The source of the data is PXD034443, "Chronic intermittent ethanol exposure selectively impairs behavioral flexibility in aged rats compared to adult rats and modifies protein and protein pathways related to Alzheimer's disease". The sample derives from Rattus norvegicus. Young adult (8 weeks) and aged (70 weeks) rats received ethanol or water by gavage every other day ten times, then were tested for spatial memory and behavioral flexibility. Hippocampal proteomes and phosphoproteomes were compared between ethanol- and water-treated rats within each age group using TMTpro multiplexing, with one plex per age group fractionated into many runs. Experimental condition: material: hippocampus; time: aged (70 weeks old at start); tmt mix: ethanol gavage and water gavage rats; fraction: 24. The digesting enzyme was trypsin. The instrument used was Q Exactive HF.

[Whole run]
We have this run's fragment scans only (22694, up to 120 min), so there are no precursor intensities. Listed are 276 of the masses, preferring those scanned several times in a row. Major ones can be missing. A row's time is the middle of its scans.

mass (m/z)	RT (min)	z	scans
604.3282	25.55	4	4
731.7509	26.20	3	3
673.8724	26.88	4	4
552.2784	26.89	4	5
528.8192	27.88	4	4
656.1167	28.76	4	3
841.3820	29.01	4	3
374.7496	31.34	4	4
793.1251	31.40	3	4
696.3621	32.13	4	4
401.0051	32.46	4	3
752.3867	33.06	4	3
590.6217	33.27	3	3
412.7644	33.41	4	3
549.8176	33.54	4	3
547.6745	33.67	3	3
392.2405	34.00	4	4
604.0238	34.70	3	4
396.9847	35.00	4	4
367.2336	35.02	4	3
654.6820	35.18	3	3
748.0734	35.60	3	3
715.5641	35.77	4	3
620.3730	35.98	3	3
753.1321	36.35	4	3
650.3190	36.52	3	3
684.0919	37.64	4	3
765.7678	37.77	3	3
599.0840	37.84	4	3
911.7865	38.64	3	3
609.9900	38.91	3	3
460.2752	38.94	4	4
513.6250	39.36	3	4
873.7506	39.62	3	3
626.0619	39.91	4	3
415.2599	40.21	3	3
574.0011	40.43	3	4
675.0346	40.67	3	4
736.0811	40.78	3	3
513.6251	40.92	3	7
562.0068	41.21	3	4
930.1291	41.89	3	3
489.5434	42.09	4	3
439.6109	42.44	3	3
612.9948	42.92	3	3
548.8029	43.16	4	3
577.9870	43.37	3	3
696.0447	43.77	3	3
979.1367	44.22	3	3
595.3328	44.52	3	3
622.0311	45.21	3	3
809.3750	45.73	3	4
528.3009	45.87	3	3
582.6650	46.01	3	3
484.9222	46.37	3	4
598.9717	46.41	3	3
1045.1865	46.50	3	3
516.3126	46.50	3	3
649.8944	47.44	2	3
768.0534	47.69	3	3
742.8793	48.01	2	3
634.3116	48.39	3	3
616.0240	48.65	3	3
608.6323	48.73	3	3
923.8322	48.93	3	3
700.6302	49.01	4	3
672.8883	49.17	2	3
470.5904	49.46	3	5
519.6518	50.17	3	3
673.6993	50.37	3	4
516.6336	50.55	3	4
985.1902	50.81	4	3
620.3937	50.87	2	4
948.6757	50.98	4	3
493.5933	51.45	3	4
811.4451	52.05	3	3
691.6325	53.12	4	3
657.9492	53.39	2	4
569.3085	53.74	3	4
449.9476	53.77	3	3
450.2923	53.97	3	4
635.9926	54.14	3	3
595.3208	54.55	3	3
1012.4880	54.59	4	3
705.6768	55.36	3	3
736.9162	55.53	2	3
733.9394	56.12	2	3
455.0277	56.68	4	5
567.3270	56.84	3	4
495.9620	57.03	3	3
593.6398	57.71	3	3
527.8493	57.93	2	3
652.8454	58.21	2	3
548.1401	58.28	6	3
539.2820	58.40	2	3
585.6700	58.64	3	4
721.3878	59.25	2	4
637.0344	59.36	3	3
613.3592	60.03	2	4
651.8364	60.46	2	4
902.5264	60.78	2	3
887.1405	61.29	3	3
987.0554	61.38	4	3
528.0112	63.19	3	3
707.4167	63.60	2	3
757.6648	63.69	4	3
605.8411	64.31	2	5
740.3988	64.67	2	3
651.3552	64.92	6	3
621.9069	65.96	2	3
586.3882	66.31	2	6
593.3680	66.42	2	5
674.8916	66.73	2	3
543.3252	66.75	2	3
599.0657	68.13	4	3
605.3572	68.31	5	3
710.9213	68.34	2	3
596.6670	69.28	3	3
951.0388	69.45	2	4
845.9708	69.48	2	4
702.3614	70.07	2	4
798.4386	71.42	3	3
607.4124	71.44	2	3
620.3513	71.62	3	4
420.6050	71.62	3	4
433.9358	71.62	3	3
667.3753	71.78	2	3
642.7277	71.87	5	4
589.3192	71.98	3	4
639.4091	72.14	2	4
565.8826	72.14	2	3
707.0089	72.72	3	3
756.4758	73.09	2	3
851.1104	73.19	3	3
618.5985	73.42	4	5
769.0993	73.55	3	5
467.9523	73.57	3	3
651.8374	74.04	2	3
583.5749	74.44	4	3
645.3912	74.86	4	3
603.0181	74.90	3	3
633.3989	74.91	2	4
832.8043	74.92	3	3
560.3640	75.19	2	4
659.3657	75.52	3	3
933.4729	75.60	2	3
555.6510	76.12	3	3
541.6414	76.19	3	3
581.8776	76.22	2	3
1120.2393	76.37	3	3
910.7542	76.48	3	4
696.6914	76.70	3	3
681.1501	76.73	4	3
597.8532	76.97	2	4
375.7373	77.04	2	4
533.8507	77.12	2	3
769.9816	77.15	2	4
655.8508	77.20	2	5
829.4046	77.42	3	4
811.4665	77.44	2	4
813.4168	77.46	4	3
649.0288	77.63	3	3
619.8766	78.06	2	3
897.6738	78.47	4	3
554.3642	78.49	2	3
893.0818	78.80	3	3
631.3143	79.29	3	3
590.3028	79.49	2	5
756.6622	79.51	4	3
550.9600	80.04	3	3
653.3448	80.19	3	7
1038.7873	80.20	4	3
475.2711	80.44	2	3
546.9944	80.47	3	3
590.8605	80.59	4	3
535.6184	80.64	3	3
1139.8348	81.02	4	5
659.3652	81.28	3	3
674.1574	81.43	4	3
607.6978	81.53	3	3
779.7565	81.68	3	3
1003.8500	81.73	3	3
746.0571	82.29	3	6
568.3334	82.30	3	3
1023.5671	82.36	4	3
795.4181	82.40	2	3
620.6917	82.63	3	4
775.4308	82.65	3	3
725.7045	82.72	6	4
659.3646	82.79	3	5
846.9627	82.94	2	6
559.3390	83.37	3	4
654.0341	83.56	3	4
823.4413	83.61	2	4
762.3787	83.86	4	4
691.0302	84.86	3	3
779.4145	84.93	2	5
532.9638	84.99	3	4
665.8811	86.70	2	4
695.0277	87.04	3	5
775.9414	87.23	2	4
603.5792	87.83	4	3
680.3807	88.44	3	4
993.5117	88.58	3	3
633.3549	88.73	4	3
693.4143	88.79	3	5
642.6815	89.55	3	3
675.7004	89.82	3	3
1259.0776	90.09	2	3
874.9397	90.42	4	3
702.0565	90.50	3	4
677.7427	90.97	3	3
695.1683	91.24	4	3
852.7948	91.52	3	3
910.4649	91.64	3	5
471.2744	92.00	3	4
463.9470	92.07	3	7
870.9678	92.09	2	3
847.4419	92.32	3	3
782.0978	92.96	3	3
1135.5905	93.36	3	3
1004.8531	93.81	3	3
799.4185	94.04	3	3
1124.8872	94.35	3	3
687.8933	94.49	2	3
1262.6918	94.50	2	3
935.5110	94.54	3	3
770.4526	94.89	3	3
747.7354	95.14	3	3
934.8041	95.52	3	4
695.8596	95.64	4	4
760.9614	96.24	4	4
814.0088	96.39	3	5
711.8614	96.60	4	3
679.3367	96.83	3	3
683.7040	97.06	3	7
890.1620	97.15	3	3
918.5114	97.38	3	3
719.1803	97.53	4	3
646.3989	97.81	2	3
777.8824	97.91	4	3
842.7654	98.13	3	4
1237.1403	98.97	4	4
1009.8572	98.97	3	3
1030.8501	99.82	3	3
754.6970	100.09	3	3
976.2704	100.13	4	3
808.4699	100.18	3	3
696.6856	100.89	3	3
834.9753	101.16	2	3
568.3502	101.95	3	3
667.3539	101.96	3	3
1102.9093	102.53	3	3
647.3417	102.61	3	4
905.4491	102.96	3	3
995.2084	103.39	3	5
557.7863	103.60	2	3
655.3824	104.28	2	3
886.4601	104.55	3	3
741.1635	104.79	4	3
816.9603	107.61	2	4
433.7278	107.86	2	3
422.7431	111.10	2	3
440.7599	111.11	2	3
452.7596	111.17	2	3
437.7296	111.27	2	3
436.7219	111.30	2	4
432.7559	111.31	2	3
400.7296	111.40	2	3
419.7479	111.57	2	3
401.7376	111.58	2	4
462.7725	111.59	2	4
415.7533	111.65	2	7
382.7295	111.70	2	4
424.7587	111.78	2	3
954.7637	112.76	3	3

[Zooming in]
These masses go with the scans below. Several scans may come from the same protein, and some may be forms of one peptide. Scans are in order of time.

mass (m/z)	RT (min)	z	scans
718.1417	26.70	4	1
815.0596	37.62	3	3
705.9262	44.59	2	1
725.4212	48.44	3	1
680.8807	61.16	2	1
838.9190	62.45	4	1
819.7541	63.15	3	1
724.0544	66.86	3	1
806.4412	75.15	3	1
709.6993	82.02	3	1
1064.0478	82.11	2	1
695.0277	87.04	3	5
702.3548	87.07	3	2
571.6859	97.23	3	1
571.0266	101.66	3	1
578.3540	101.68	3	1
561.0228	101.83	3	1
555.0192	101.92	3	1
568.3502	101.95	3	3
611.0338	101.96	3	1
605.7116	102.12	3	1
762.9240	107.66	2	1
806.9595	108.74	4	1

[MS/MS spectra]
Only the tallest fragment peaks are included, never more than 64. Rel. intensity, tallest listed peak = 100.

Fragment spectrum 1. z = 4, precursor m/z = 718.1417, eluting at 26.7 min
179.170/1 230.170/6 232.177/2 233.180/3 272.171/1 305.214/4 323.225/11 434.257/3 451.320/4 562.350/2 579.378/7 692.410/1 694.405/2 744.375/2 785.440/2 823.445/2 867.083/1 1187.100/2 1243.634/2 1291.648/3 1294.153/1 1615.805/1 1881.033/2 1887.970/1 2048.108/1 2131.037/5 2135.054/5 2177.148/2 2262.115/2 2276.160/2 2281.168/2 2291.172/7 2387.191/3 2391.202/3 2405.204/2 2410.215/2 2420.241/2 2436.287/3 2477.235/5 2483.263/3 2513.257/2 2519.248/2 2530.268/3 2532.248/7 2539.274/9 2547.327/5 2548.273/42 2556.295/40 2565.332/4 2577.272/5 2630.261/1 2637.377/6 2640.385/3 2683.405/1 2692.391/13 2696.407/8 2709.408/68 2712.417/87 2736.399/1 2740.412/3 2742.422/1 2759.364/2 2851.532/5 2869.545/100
Peak assignments: nothing assigned
Candidate: no peptide assigned

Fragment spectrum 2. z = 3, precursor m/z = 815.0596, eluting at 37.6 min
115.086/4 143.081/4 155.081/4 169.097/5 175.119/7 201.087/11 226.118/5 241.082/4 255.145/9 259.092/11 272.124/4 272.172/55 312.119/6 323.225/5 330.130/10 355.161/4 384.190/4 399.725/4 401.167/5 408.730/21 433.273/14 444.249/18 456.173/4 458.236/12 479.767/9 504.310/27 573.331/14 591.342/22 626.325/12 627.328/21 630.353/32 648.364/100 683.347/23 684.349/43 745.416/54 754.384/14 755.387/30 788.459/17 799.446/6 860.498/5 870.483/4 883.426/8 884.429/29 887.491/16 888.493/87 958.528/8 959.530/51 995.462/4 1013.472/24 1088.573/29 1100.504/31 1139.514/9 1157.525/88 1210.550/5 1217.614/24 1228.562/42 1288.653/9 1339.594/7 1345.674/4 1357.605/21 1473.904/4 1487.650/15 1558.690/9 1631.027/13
Peak assignments: b5 648.36; y2 272.17; b6 745.42; b5-H2O 630.35; b3 504.31; y7 683.35; b4 591.34; b8 887.49; b4-H2O 573.33; y8 754.38; b2 433.27; y4 458.24; y6 626.33; int. AEE 330.13; y2-NH3 255.15; b9 958.53; y9 883.43; y1 175.12; int. AEE-H2O 312.12; int. AAEE 401.17; int. GPA 226.12; y3-NH3 384.19; int. EAGP 355.16; int. AAE 272.12
Candidate: (tmtpro)-GAASGPAAAEEAGSEEAGPAGEPR
Est. probability: 99%
Could also be: -
Protein: Potassium/sodium hyperpolarization-activated cyclic nucleotide-gated channel 2 (Hcn2, Q9JKA9)

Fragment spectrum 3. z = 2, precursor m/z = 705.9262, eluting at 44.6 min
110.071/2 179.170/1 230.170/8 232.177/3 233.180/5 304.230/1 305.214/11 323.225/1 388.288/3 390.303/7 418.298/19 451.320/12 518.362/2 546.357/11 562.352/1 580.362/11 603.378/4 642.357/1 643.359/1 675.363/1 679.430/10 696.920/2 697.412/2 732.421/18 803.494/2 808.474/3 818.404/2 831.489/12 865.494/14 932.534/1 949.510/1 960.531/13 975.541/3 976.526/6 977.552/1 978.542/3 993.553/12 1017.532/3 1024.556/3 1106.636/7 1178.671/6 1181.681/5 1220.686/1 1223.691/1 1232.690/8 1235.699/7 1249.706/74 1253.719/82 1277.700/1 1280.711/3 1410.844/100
Peak assignments: precursor 1410.84; b1 418.30; b4 732.42; y5 865.49; b6 960.53; y1 451.32; b5 831.49; y6 993.55; whole tag 305.21; y2 580.36; b2 546.36; y3 679.43; a1 390.30; y6-NH3 976.53; b3 603.38; y4 808.47; y6-H2O 975.54; precursor-NH3²⁺ 697.41; a5 803.49; precursor-H2O²⁺ 696.92; a2 518.36; a6 932.53; y2-H2O 562.35
Candidate: (tmtpro)-LQGEVEK(tmtpro)
Est. probability: 99%
Could also be: -
Protein: Prefoldin subunit 6 (Pfdn6, F7EQJ2)

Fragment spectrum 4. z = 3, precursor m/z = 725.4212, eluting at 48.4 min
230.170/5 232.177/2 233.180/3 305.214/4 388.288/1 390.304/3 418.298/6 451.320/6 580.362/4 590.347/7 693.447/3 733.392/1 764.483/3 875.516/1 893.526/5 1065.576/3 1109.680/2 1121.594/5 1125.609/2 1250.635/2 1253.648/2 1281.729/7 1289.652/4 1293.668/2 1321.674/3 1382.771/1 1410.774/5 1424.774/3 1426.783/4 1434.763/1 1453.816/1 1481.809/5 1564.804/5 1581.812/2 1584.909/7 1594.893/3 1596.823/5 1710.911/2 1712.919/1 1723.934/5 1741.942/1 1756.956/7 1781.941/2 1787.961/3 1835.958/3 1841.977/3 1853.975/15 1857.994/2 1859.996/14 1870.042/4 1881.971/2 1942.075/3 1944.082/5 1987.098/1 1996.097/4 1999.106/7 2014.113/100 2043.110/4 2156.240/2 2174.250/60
Peak assignments: precursor 2174.25; b3 590.35; y9 1584.91; b7 1281.73; y11 1756.96; y1 451.32; b1 418.30; b8 1410.77; b11 1723.93; y5 893.53; b9 1481.81; whole tag 305.21; y2 580.36; b10 1594.89; y4 764.48; y7 1065.58; y3 693.45; a1 390.30; b5 1109.68; a8 1382.77; a9 1453.82; y5-H2O 875.52
Candidate: (tmtpro)-IGN(deam)SK(tmtpro)GDEALEK(tmtpro)
Est. probability: 98%
Could also be: -
Protein: Phosphoserine aminotransferase (Psat1, A0A0G2KAC0)

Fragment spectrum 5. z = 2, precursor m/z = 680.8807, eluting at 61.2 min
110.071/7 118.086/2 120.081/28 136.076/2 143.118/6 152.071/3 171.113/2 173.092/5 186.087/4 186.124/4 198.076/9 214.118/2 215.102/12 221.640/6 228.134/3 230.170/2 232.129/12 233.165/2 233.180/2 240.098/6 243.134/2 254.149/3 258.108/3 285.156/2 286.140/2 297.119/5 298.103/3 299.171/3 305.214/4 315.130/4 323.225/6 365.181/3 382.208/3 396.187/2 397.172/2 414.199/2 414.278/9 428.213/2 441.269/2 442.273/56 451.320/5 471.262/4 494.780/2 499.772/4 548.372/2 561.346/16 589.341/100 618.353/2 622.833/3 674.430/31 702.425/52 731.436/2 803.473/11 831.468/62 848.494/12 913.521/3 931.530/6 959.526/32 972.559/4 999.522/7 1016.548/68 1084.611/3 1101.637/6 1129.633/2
Peak assignments: b2 589.34; b6 1016.55; b4 831.47; b1 442.27; b3 702.43; b5 959.53; a3 674.43; imm. F 120.08; a2 561.35; y2-NH3 215.10; y2 232.13; a4 803.47; a1 414.28; imm. H 110.07; b6-NH3 999.52; int. GI-CO 143.12; int. EQ-H2O 240.10; a5 931.53; a7 1101.64; int. EQG-H2O 297.12; int. QG 186.09; int. EQG 315.13; b5-H2O²⁺ 471.26; whole tag 305.21; b6-H2O²⁺ 499.77; int. EQ 258.11; int. IN 228.13; int. QGI 299.17; int. GI 171.11; b7 1129.63; y2-H2O 214.12; int. GIN 285.16; int. IE 243.13; int. IEQG 428.21; y1 118.09
Candidate: (tmtpro)-HFIEQGINV
Est. probability: 99%
Could also be: -
Protein: Aspartate aminotransferase, mitochondrial (Got2, P00507)

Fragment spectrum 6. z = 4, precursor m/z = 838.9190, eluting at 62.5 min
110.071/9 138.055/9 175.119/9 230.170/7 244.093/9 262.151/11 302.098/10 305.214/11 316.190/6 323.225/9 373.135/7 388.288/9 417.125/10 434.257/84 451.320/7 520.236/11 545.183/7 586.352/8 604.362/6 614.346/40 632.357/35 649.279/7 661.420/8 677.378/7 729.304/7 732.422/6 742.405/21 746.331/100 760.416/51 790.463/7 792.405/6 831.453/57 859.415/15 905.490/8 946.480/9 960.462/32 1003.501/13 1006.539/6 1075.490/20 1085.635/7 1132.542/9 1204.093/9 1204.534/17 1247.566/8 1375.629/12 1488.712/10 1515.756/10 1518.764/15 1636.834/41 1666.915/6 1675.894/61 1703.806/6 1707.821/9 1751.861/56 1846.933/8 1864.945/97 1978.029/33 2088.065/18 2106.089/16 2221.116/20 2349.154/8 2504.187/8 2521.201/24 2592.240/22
Peak assignments: y6 746.33; y13 1864.95; b1 434.26; b5 831.45; y12 1751.86; b4 760.42; y11 1636.83; b3-H2O 614.35; b3 632.36; y14 1978.03; y8 960.46; b4-H2O 742.41; y9 1075.49; y16 2221.12; y15-H2O 2088.07; y10 1204.53; y15 2106.09; y7 859.42; b7 1003.50; b10 1375.63; y4 520.24; y2 262.15; whole tag 305.21; b11 1488.71; int. DGED 417.13; int. DGE 302.10; int. DQ 244.09; y18²⁺ 1204.09; y1 175.12; b6 946.48; b8 1132.54; int. LDK(tmtpro) 661.42; b9 1247.57; y13-H2O 1846.93; y19-H2O 2504.19; int. DK(tmtpro)E 677.38; y5 649.28; y6-NH3 729.30; int. LDK(tmtpro)E 790.46; int. EDQ 373.14; a4 732.42; a3 604.36; int. DK(tmtpro)ED 792.41
Candidate: (tmtpro)-EPTQADGEDQILDK(tmtpro)EDTLPEEESR
Est. probability: 99%
Could also be: -
Protein: Erythrocyte membrane protein band 4.1-like 2 (Epb41l2, A0A0G2K162)

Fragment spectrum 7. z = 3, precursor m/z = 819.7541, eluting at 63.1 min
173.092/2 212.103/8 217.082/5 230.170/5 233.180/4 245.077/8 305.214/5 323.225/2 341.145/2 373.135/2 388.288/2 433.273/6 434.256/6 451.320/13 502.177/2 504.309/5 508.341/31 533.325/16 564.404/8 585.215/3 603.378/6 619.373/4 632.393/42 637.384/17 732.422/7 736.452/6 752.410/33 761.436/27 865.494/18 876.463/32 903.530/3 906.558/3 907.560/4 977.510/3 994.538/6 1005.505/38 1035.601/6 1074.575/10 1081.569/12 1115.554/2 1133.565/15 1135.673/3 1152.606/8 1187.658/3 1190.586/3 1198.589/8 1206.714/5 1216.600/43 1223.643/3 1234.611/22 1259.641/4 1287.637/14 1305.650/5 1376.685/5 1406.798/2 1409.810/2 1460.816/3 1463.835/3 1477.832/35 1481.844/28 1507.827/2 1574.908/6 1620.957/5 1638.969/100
Peak assignments: b8-H2O 1216.60; b3 632.39; b6 1005.51; y4 752.41; b5 876.46; y2 508.34; b4 761.44; b8 1234.61; y5 865.49; y3 637.38; b2 533.33; b7 1133.57; b9-H2O 1287.64; y1 451.32; y7 1081.57; int. EN(deam) 245.08; y8 1152.61; y6 994.54; b1 434.26; whole tag 305.21; b9 1305.65; int. SE 217.08; b10 1376.69; y3-H2O 619.37; y6-NH3 977.51; y9 1223.64; b7-H2O 1115.55; int. N(deam)EQ 373.14; int. TA 173.09; int. EN(deam)EQ 502.18
Candidate: (tmtpro)-EVVEN(deam)EQTAASELDEGK(tmtpro)
Est. probability: 99%
Could also be: -
Protein: Erythrocyte membrane protein band 4.1-like 2 (Epb41l2, A0A0G2K162)

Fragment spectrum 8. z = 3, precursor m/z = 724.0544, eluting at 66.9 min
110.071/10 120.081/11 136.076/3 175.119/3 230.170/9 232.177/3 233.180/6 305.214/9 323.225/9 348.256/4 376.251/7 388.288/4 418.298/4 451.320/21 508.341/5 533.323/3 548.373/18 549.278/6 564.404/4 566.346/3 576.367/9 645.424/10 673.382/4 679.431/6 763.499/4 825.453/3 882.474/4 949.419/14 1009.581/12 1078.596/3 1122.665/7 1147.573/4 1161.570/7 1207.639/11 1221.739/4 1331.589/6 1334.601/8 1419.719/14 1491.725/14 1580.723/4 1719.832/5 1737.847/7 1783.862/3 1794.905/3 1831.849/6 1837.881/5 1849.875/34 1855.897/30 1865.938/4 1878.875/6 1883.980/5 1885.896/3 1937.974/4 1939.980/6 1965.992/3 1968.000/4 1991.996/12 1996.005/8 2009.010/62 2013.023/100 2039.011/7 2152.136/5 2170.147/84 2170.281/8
Peak assignments: nothing assigned
Candidate: no confident match

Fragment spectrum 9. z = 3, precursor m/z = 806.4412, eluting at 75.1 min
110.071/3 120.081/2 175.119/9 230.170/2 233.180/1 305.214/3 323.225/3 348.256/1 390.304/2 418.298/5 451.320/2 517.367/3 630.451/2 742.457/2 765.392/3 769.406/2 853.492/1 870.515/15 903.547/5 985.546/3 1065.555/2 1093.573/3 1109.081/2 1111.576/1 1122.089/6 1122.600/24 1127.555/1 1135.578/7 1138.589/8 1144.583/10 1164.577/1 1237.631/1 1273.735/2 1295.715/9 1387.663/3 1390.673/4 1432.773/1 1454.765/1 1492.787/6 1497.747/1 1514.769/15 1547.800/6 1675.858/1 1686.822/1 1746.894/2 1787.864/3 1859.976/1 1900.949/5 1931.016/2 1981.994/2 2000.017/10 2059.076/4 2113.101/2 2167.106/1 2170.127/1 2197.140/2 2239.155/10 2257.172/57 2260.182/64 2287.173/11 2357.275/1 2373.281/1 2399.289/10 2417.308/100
Peak assignments: precursor 2417.31; y10 1122.60; y14 1514.77; y8 870.52; y19 2000.02; y1 175.12; b10 1295.72; b12 1547.80; b1 418.30; b6 903.55; y18 1900.95; b17 2059.08; b2 517.37; b12-H2O²⁺ 765.39; imm. H 110.07; y9 985.55; whole tag 305.21; y17 1787.86; b3 630.45; b18-NH3 2113.10; a1 390.30; b16 1931.02; b18²⁺ 1065.56; b14 1746.89; y19-H2O 1981.99; y7 742.46; b13 1675.86; y14-NH3 1497.75; y8-NH3 853.49; y16 1686.82; b15 1859.98; b11 1432.77
Candidate: (tmtpro)-IVITGDAALDHDQALAQAIR + a sodium ion in place of a proton (+21.982 Da) (site open)
Est. probability: 90%
Could also be: -
Protein: Erythrocyte membrane protein band 4.1-like 2 (Epb41l2, A0A0G2K162)

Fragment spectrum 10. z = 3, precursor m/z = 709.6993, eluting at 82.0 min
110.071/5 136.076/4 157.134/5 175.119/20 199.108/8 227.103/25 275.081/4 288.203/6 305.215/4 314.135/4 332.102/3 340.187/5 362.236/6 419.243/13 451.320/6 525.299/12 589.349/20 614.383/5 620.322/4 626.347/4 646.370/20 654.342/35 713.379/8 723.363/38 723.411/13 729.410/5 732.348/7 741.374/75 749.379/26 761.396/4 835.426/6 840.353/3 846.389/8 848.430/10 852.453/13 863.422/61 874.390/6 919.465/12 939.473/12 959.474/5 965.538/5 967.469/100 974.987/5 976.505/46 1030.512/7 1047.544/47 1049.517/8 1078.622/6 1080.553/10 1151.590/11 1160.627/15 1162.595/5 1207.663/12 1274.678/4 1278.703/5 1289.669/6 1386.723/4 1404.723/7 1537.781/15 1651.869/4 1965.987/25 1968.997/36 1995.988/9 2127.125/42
Peak assignments: b6 967.47; b4 741.37; y7 863.42; y9 1047.54; y8 976.51; b4-H2O 723.36; b3 654.34; y6 749.38; int. PE 227.10; y1 175.12; y5 589.35; y10 1160.63; y3 419.24; b2 525.30; a6 939.47; b8 1151.59; b7 1080.55; int. PE-CO 199.11; a4 713.38; y7-NH3 846.39; y6-NH3 732.35; y9-NH3 1030.51; y11 1289.67; y2 288.20; b1 362.24; y8-NH3 959.47; int. PEI 340.19; imm. Y 136.08; y12 1386.72; a3 626.35; int. NC(cam) 275.08; int. ESP 314.14; whole tag 305.22; int. NC(cam)G 332.10
Candidate: (tmtpro)-GYESPEIALNC(cam)GIMLR
Est. probability: 99%
Could also be: -
Protein: Calcium binding protein 39 (Cab39, A0A0G2JZH0)

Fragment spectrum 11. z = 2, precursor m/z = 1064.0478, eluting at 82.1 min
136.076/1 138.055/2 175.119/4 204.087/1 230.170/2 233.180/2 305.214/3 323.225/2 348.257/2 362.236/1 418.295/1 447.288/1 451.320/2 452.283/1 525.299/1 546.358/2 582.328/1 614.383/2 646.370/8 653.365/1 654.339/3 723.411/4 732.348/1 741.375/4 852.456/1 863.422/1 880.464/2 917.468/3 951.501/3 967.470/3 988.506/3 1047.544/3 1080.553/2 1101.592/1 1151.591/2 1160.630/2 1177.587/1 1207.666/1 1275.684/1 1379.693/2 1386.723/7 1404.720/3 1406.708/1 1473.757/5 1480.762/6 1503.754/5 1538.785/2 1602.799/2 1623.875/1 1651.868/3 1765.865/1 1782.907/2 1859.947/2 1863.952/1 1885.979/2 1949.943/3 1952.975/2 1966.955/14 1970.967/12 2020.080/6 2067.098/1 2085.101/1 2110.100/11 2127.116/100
Same neutral mass as scan 10, in a different charge state and at about the same time. The peaks in common include scan 10's b6, b7, b8, y1, y7, y9, y10 and y12.
Peak assignments: y12 1386.72; y13 1473.76; y1 175.12; b4 741.38; b3 654.34; y9 1047.54; whole tag 305.21; b6 967.47; y10 1160.63; b8 1151.59; b7 1080.55; b15 1952.98; y14 1602.80; b1 362.24; b2 525.30; y6-NH3 732.35; y7 863.42; y15 1765.87; imm. Y 136.08
Candidate: (tmtpro)-GYESPEIALNC(cam)GIMLR
Est. probability: 99%
Could also be: -
Protein: Calcium binding protein 39 (Cab39, A0A0G2JZH0)

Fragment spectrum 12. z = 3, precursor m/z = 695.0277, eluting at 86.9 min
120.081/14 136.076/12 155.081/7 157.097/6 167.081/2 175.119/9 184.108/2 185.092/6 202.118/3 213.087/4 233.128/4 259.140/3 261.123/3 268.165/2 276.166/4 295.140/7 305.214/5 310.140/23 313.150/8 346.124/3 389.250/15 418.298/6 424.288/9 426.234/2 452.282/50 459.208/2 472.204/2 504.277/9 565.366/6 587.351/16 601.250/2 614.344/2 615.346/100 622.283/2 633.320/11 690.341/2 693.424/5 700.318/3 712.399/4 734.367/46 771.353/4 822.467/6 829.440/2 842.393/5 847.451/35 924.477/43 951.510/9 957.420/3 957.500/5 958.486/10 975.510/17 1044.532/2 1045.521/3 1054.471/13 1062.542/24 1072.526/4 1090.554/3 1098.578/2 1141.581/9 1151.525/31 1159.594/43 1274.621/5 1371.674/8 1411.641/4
Peak assignments: b2 615.35; b1 452.28; y6 734.37; b5 924.48; y10 1159.59; y7 847.45; y9 1062.54; int. PPD 310.14; y8 975.51; a2 587.35; y3 389.25; imm. F 120.08; imm. Y 136.08; y5 633.32; y8-NH3 958.49; y4 504.28; y1 175.12; y10-H2O 1141.58; a1 424.29; int. PSQ 313.15; y12 1371.67; int. PSQ-H2O 295.14; int. PS-CO 157.10; int. PS 185.09; whole tag 305.21; y8-H2O 957.50; y11 1274.62; int. YP-CO 233.13; b3 712.40; int. PD 213.09; y2 276.17; y9-NH3 1045.52; int. TED 346.12; b7-H2O 1090.55; y2-NH3 259.14; int. YP 261.12; y7-H2O 829.44; int. PS-H2O 167.08; y9-H2O 1044.53; int. LTED 459.21; int. PSQL 426.23; int. PPDPSQ 622.28
Candidate: (tmtpro)-FYPPDPSQLTEDITR
Est. probability: 99%
Could also be: -
Protein: Erythrocyte membrane protein band 4.1-like 2 (Epb41l2, A0A0G2K162)

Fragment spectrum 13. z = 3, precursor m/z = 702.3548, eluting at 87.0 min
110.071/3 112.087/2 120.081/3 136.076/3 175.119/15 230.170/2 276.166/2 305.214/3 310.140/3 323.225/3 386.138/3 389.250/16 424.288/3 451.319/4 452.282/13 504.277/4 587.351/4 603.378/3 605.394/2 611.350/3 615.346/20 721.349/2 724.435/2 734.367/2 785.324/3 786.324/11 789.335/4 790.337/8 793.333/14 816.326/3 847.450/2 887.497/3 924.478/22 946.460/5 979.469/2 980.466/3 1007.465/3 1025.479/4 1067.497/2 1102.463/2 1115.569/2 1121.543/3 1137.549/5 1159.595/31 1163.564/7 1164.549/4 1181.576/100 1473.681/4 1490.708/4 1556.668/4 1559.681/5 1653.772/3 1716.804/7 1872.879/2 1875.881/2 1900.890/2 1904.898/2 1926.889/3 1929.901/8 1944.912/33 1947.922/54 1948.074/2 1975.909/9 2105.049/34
Relative to scan 12, this peptide measures about 21.98 Da heavier. Recurring here: scan 12's b2, y1, y2, y3, y4, y6, y7 and y10. Moved by the same mass: scan 12's b5 to 946.46.
Peak assignments: precursor 2105.05; y10 1159.60; b2 615.35; y3 389.25; y1 175.12; b1 452.28; b12 1716.80; b5 946.46; y13 1490.71; a2 587.35; y4 504.28; y13-NH3 1473.68; imm. F 120.08; a1 424.29; whole tag 305.21; y14 1653.77; imm. Y 136.08; y7 847.45; y2 276.17; y6 734.37; imm. R-NH3 112.09
Candidate: (tmtpro)-FYPPDPSQLTEDITR + a sodium ion in place of a proton (+21.982 Da) (site open)
Est. probability: 90%
Could also be: -
Protein: Erythrocyte membrane protein band 4.1-like 2 (Epb41l2, A0A0G2K162)

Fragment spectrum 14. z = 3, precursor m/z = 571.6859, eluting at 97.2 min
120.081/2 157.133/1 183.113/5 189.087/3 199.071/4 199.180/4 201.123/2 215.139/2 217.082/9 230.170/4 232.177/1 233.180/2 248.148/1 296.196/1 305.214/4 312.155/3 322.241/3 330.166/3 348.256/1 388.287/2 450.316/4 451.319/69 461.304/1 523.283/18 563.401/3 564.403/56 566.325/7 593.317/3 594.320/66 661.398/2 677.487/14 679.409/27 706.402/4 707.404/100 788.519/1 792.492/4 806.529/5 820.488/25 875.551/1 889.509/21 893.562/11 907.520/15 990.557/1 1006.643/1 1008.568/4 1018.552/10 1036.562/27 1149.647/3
Peak assignments: b3 707.40; y1 451.32; b2 594.32; y2 564.40; a3 679.41; b6 1036.56; b4 820.49; b5-H2O 889.51; b1 523.28; b5 907.52; y3 677.49; y5 893.56; b6-H2O 1018.55; int. SE 217.08; a2 566.33; y4 806.53; int. IS-H2O 183.11; a4 792.49; whole tag 305.21; a6 1008.57; int. SE-H2O 199.07; b7 1149.65; int. ISE 330.17; int. ISE-H2O 312.16; int. SE-CO 189.09; int. IS 201.12; y4-H2O 788.52; y6 1006.64; y5-H2O 875.55
Candidate: (tmtpro)-W(diox)AIISELLK(tmtpro)
Est. probability: 90%
Could also be: -
Protein: NADH-ubiquinone oxidoreductase chain 2 (ND2, Q06QB0)

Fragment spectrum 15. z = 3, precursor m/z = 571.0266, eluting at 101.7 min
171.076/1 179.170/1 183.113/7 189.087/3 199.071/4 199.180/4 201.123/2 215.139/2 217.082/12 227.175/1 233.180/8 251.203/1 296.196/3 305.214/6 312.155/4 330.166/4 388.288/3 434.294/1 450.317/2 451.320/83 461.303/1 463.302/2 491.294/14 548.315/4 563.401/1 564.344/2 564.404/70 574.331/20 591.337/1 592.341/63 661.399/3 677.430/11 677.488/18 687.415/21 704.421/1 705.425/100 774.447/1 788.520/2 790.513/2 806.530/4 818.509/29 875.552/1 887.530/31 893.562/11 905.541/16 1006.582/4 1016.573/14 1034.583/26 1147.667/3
Peak assignments: b3 705.43; y1 451.32; y2 564.40; b2 592.34; b5-H2O 887.53; b4 818.51; b6 1034.58; b3-H2O 687.42; b2-H2O 574.33; y3 677.49; b5 905.54; b6-H2O 1016.57; b1 491.29; int. SE 217.08; y5 893.56; a3 677.43; int. IS-H2O 183.11; whole tag 305.21; int. ISE-H2O 312.16; y4 806.53; int. ISE 330.17; a6 1006.58; int. SE-H2O 199.07; int. II-CO 199.18; int. SE-CO 189.09; b7 1147.67; int. TI 215.14; a2 564.34; a1 463.30; a4 790.51; int. IS 201.12; y4-H2O 788.52; y5-H2O 875.55; int. II 227.18; y1-NH3 434.29
Candidate: (tmtpro)-WTIISELLK(tmtpro)
Est. probability: 99%
Could also be: -
Protein: a variant or close relative of NADH-ubiquinone oxidoreductase chain 2 (ND2, Q06QB0)

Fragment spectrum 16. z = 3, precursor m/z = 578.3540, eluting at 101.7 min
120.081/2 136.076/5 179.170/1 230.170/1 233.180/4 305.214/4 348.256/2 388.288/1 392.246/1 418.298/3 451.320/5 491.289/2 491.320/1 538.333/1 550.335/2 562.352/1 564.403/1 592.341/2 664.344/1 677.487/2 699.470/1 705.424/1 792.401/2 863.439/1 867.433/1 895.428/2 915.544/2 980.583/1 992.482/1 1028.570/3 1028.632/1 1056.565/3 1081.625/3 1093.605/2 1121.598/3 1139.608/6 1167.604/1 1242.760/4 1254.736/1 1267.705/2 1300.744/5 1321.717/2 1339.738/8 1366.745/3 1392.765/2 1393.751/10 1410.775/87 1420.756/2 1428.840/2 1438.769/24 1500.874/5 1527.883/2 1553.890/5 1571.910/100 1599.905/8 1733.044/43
Peak assignments: precursor 1733.04; y1 451.32; whole tag 305.21; y8 1242.76; b6 1056.57; a6 1028.57; y5 915.54; b1 491.29; y3 677.49; b2 592.34; y6 1028.63; b3 705.42; y2 564.40; y7-H2O²⁺ 562.35
Candidate: (tmtpro)-WTIISELLK(tmtpro) + a sodium ion in place of a proton (+21.982 Da) (site open)
Est. probability: 40%
Could also be: -
Protein: a variant or close relative of NADH-ubiquinone oxidoreductase chain 2 (ND2, Q06QB0), if the peptide is right

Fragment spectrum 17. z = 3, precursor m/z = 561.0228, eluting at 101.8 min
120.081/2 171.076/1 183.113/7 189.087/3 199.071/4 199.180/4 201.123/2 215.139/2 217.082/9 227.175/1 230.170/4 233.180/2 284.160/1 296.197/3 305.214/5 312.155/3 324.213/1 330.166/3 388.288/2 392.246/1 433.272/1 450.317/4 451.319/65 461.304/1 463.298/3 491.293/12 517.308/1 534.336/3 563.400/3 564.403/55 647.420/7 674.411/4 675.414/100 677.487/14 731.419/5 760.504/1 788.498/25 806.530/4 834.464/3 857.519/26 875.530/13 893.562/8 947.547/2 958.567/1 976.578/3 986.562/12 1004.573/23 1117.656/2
Relative to scan 14, the neutral mass is about 31.99 Da lighter. Recurring here: scan 14's y1, y2, y3, y4 and y5. Moved by the same mass: that scan's b1 to 491.29, b3 to 675.41, b4 to 788.50, b5 to 875.53, b6 to 1004.57.
Peak assignments: b3 675.41; y1 451.32; y2 564.40; b5-H2O 857.52; b4 788.50; b6 1004.57; y3 677.49; b5 875.53; b6-H2O 986.56; b1 491.29; int. SE 217.08; y5 893.56; int. IS-H2O 183.11; a3 647.42; whole tag 305.21; int. II-CO 199.18; y4 806.53; int. SE-H2O 199.07; int. ISE-H2O 312.16; int. ISE 330.17; a6 976.58; a2 534.34; int. SE-CO 189.09; a1 463.30; b7 1117.66; int. IS 201.12; a4 760.50; int. II 227.18
Candidate: (tmtpro)-WAIISELLK(tmtpro)
Est. probability: 99%
Could also be: -
Protein: NADH-ubiquinone oxidoreductase chain 2 (ND2, Q06QB0)

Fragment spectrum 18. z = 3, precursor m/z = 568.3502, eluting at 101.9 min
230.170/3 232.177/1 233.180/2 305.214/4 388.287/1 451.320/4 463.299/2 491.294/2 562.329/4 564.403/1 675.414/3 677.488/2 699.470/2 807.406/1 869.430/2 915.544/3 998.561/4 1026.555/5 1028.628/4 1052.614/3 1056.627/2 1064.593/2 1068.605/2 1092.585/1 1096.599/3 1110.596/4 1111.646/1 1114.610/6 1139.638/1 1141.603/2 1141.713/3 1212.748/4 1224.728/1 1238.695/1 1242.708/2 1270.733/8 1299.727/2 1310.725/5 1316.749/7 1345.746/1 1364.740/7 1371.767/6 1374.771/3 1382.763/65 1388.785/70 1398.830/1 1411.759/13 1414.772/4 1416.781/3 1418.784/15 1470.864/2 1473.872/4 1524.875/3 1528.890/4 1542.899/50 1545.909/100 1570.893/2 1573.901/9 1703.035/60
Peak assignments: precursor 1703.04; b6 1026.56; y8 1212.75; whole tag 305.21; y6 1028.63; y1 451.32; b2 562.33; a6 998.56; b3 675.41; y7 1141.71; y5 915.54; b1 491.29; a1 463.30; y3 677.49; a7 1111.65; b7 1139.64; y2 564.40
Candidate: (tmtpro)-WAIISELLK(tmtpro) and a sodium ion in place of a proton (+21.982 Da), position not fixed by the fragments
Est. probability: 40%
Could also be: -
Protein: NADH-ubiquinone oxidoreductase chain 2 (ND2, Q06QB0), if the peptide is right

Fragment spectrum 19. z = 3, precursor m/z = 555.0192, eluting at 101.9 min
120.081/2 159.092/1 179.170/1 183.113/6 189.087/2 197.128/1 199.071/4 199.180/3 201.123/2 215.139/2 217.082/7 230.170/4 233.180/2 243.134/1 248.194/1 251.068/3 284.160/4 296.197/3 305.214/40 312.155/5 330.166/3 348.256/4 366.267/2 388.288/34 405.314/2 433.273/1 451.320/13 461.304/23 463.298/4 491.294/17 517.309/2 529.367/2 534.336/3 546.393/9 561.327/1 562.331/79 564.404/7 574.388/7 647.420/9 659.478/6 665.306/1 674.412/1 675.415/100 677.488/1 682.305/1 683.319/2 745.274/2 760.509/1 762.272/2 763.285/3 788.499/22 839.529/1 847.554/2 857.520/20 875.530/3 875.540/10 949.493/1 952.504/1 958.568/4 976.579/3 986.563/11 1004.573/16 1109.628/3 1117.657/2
Peak assignments: nothing assigned
Candidate: no reliable match

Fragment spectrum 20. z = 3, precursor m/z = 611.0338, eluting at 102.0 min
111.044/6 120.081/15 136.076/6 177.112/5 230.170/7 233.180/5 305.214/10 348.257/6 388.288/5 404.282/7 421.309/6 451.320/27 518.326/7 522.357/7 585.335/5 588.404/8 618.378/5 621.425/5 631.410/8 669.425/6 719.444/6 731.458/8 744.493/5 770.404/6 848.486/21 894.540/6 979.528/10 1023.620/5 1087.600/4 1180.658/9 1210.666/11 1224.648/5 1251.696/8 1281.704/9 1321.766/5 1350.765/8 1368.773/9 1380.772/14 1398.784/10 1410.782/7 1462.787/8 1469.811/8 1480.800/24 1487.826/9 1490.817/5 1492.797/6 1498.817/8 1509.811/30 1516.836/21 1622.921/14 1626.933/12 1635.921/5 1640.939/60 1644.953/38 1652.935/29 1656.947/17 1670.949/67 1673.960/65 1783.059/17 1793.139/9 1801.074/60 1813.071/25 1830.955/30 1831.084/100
Peak assignments: precursor 1831.08; y1 451.32; b10 1380.77; b8 1210.67; whole tag 305.21; b9 1281.70; b3 631.41; b2 518.33; b1 404.28; y10-NH3 1410.78; y4-H2O 770.40; b4 744.49; y3 621.43; y7 1087.60
Candidate: (tmtpro)-VNLLSVLEAVK(tmtpro) with a calcium ion in place of two protons (+37.947 Da); the site is not settled
Est. probability: 40%
Could also be: -
Protein: Peroxiredoxin-like 2A (Prxl2a, Q6AXX6), if the peptide is right

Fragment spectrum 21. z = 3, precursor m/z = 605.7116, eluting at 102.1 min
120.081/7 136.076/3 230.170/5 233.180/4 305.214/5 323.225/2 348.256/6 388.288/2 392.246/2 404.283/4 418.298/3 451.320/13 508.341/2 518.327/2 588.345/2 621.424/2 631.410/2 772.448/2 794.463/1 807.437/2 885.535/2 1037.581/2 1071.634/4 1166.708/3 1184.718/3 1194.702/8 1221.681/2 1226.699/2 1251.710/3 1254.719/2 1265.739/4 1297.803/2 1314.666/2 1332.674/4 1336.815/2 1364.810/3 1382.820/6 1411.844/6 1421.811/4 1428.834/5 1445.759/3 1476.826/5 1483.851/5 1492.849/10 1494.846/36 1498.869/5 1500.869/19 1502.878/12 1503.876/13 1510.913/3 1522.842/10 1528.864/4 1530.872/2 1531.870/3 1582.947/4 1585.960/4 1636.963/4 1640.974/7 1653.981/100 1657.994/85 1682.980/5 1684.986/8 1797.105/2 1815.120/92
Peak assignments: precursor 1815.12; y1 451.32; b8 1194.70; y10 1411.84; whole tag 305.21; b9 1265.74; b1 404.28; y7 1071.63; b10 1364.81; y8 1184.72; y8-H2O 1166.71; y3 621.42; b3 631.41; b2 518.33; a10 1336.82; y9 1297.80; y5 885.54; y4 772.45
Candidate: (tmtpro)-VNLLSVLEAVK(tmtpro) plus a sodium ion in place of a proton (+21.982 Da), site not determined
Est. probability: 40%
Could also be: -
Protein: Peroxiredoxin-like 2A (Prxl2a, Q6AXX6), if the peptide is right

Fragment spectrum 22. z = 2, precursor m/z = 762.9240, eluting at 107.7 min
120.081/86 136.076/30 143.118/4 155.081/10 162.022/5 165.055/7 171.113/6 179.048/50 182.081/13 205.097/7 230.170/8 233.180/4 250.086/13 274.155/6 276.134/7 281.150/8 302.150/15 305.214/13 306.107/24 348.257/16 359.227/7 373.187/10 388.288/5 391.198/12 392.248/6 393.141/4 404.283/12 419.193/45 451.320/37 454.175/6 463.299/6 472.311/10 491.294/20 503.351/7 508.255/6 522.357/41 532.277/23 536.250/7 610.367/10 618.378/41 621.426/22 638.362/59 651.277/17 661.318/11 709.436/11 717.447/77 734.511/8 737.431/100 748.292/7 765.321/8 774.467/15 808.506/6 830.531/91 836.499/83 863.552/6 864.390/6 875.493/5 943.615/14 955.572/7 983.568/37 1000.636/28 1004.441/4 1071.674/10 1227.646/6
Peak assignments: b5 830.53; imm. F 120.08; b4 717.45; y1 179.05; b3 618.38; b7 1000.64; b6 943.62; y2 250.09; whole tag 305.21; b1 404.28; b8 1071.67; int. GAF 276.13; b2 503.35; y4 454.18
Candidate: (tmtpro)-VVDVILGAFGAC(cam)
Est. probability: 99%
Could also be: -
Protein: 5-oxoprolinase (Oplah, P97608)

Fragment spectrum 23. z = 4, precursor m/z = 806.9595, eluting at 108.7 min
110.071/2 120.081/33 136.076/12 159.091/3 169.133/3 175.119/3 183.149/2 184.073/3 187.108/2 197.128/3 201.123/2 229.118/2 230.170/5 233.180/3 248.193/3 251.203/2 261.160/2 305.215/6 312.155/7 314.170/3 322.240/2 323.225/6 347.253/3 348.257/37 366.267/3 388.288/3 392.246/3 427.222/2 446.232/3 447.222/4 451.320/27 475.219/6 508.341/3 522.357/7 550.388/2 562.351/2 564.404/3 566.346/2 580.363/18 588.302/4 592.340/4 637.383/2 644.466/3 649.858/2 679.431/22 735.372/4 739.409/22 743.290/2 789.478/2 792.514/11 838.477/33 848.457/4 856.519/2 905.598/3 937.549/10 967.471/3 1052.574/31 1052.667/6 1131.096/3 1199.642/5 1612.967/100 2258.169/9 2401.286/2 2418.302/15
Peak assignments: imm. F 120.08; b4 838.48; b6 1052.57; y1 451.32; b3 739.41; y3 679.43; y2 580.36; imm. Y 136.08; y4 792.51; b5 937.55; int. PVD 312.16; int. PVDY 475.22; whole tag 305.22; y6 1052.67; b7 1199.64; int. PVDYI 588.30; b2 592.34; int. PVDYIF 735.37; imm. W 159.09; y5 905.60; int. PV 197.13; int. PV-CO 169.13; int. VVD 314.17; int. SI 201.12; int. VS 187.11; int. IF 261.16; int. VE 229.12; y2-H2O 562.35
Candidate: (tmtpro)-TWFVVDFVSSIPVDYIFLIVEK(tmtpro)
Est. probability: 99%
Could also be: -
Protein: Potassium/sodium hyperpolarization-activated cyclic nucleotide-gated channel 2 (Hcn2, Q9JKA9)

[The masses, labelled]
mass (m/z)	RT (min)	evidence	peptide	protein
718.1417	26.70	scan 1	unassigned	-
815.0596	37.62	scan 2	(tmtpro)-GAASGPAAAEEAGSEEAGPAGEPR	Hcn2
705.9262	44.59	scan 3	(tmtpro)-LQGEVEK(tmtpro)	Pfdn6
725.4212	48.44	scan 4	(tmtpro)-IGN(deam)SK(tmtpro)GDEALEK(tmtpro)	Psat1
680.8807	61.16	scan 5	(tmtpro)-HFIEQGINV	Got2
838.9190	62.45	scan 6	(tmtpro)-EPTQADGEDQILDK(tmtpro)EDTLPEEESR	Epb41l2
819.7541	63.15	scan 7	(tmtpro)-EVVEN(deam)EQTAASELDEGK(tmtpro)	Epb41l2
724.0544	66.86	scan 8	unassigned	-
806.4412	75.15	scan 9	(tmtpro)-IVITGDAALDHDQALAQAIR + a sodium ion in place of a proton (+21.982 Da) (site open)	Epb41l2
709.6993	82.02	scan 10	(tmtpro)-GYESPEIALNC(cam)GIMLR	Cab39
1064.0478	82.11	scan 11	(tmtpro)-GYESPEIALNC(cam)GIMLR	Cab39
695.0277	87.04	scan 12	(tmtpro)-FYPPDPSQLTEDITR	Epb41l2
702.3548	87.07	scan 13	(tmtpro)-FYPPDPSQLTEDITR and a sodium ion in place of a proton (+21.982 Da), position not fixed by the fragments	Epb41l2
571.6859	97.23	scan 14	(tmtpro)-W(diox)AIISELLK(tmtpro)	ND2
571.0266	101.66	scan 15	(tmtpro)-WTIISELLK(tmtpro)	a variant or close relative of ND2
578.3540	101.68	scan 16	(tmtpro)-WTIISELLK(tmtpro) plus a sodium ion in place of a proton (+21.982 Da), site not determined (only a guess)	a variant or close relative of ND2, if the peptide is right
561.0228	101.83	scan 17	(tmtpro)-WAIISELLK(tmtpro)	ND2
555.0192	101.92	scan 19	unassigned	-
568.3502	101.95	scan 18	(tmtpro)-WAIISELLK(tmtpro), carrying a sodium ion in place of a proton (+21.982 Da) at an undetermined site (only a guess)	ND2, if the peptide is right
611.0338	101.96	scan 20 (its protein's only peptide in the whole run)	(tmtpro)-VNLLSVLEAVK(tmtpro) plus a calcium ion in place of two protons (+37.947 Da), site not determined (only a guess)	Prxl2a, if the peptide is right (rests on one peptide)
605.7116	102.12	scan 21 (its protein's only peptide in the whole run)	(tmtpro)-VNLLSVLEAVK(tmtpro) and a sodium ion in place of a proton (+21.982 Da), position not fixed by the fragments (only a guess)	Prxl2a, if the peptide is right (rests on one peptide)
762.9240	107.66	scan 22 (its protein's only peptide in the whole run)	(tmtpro)-VVDVILGAFGAC(cam)	Oplah (rests on one peptide)
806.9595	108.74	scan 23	(tmtpro)-TWFVVDFVSSIPVDYIFLIVEK(tmtpro)	Hcn2

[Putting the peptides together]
- Scans 2 and 23: 2 peptides of Potassium/sodium hyperpolarization-activated cyclic nucleotide-gated channel 2 (Hcn2, Q9JKA9). These scans cover residues 106-129 and 262-283 of its 863 residues.
- Scans 6, 7, 9, 12 and 13: 4 peptides of Erythrocyte membrane protein band 4.1-like 2 (Epb41l2, A0A0G2K162). These scans cover residues 29-45, 101-124, 291-305 and 1001-1020 of its 1048 residues.
- Scans 14, 15 and 17: 2 peptides of NADH-ubiquinone oxidoreductase chain 2 (ND2, Q06QB0) or of its close relatives. Scans 16 and 18 may belong here too.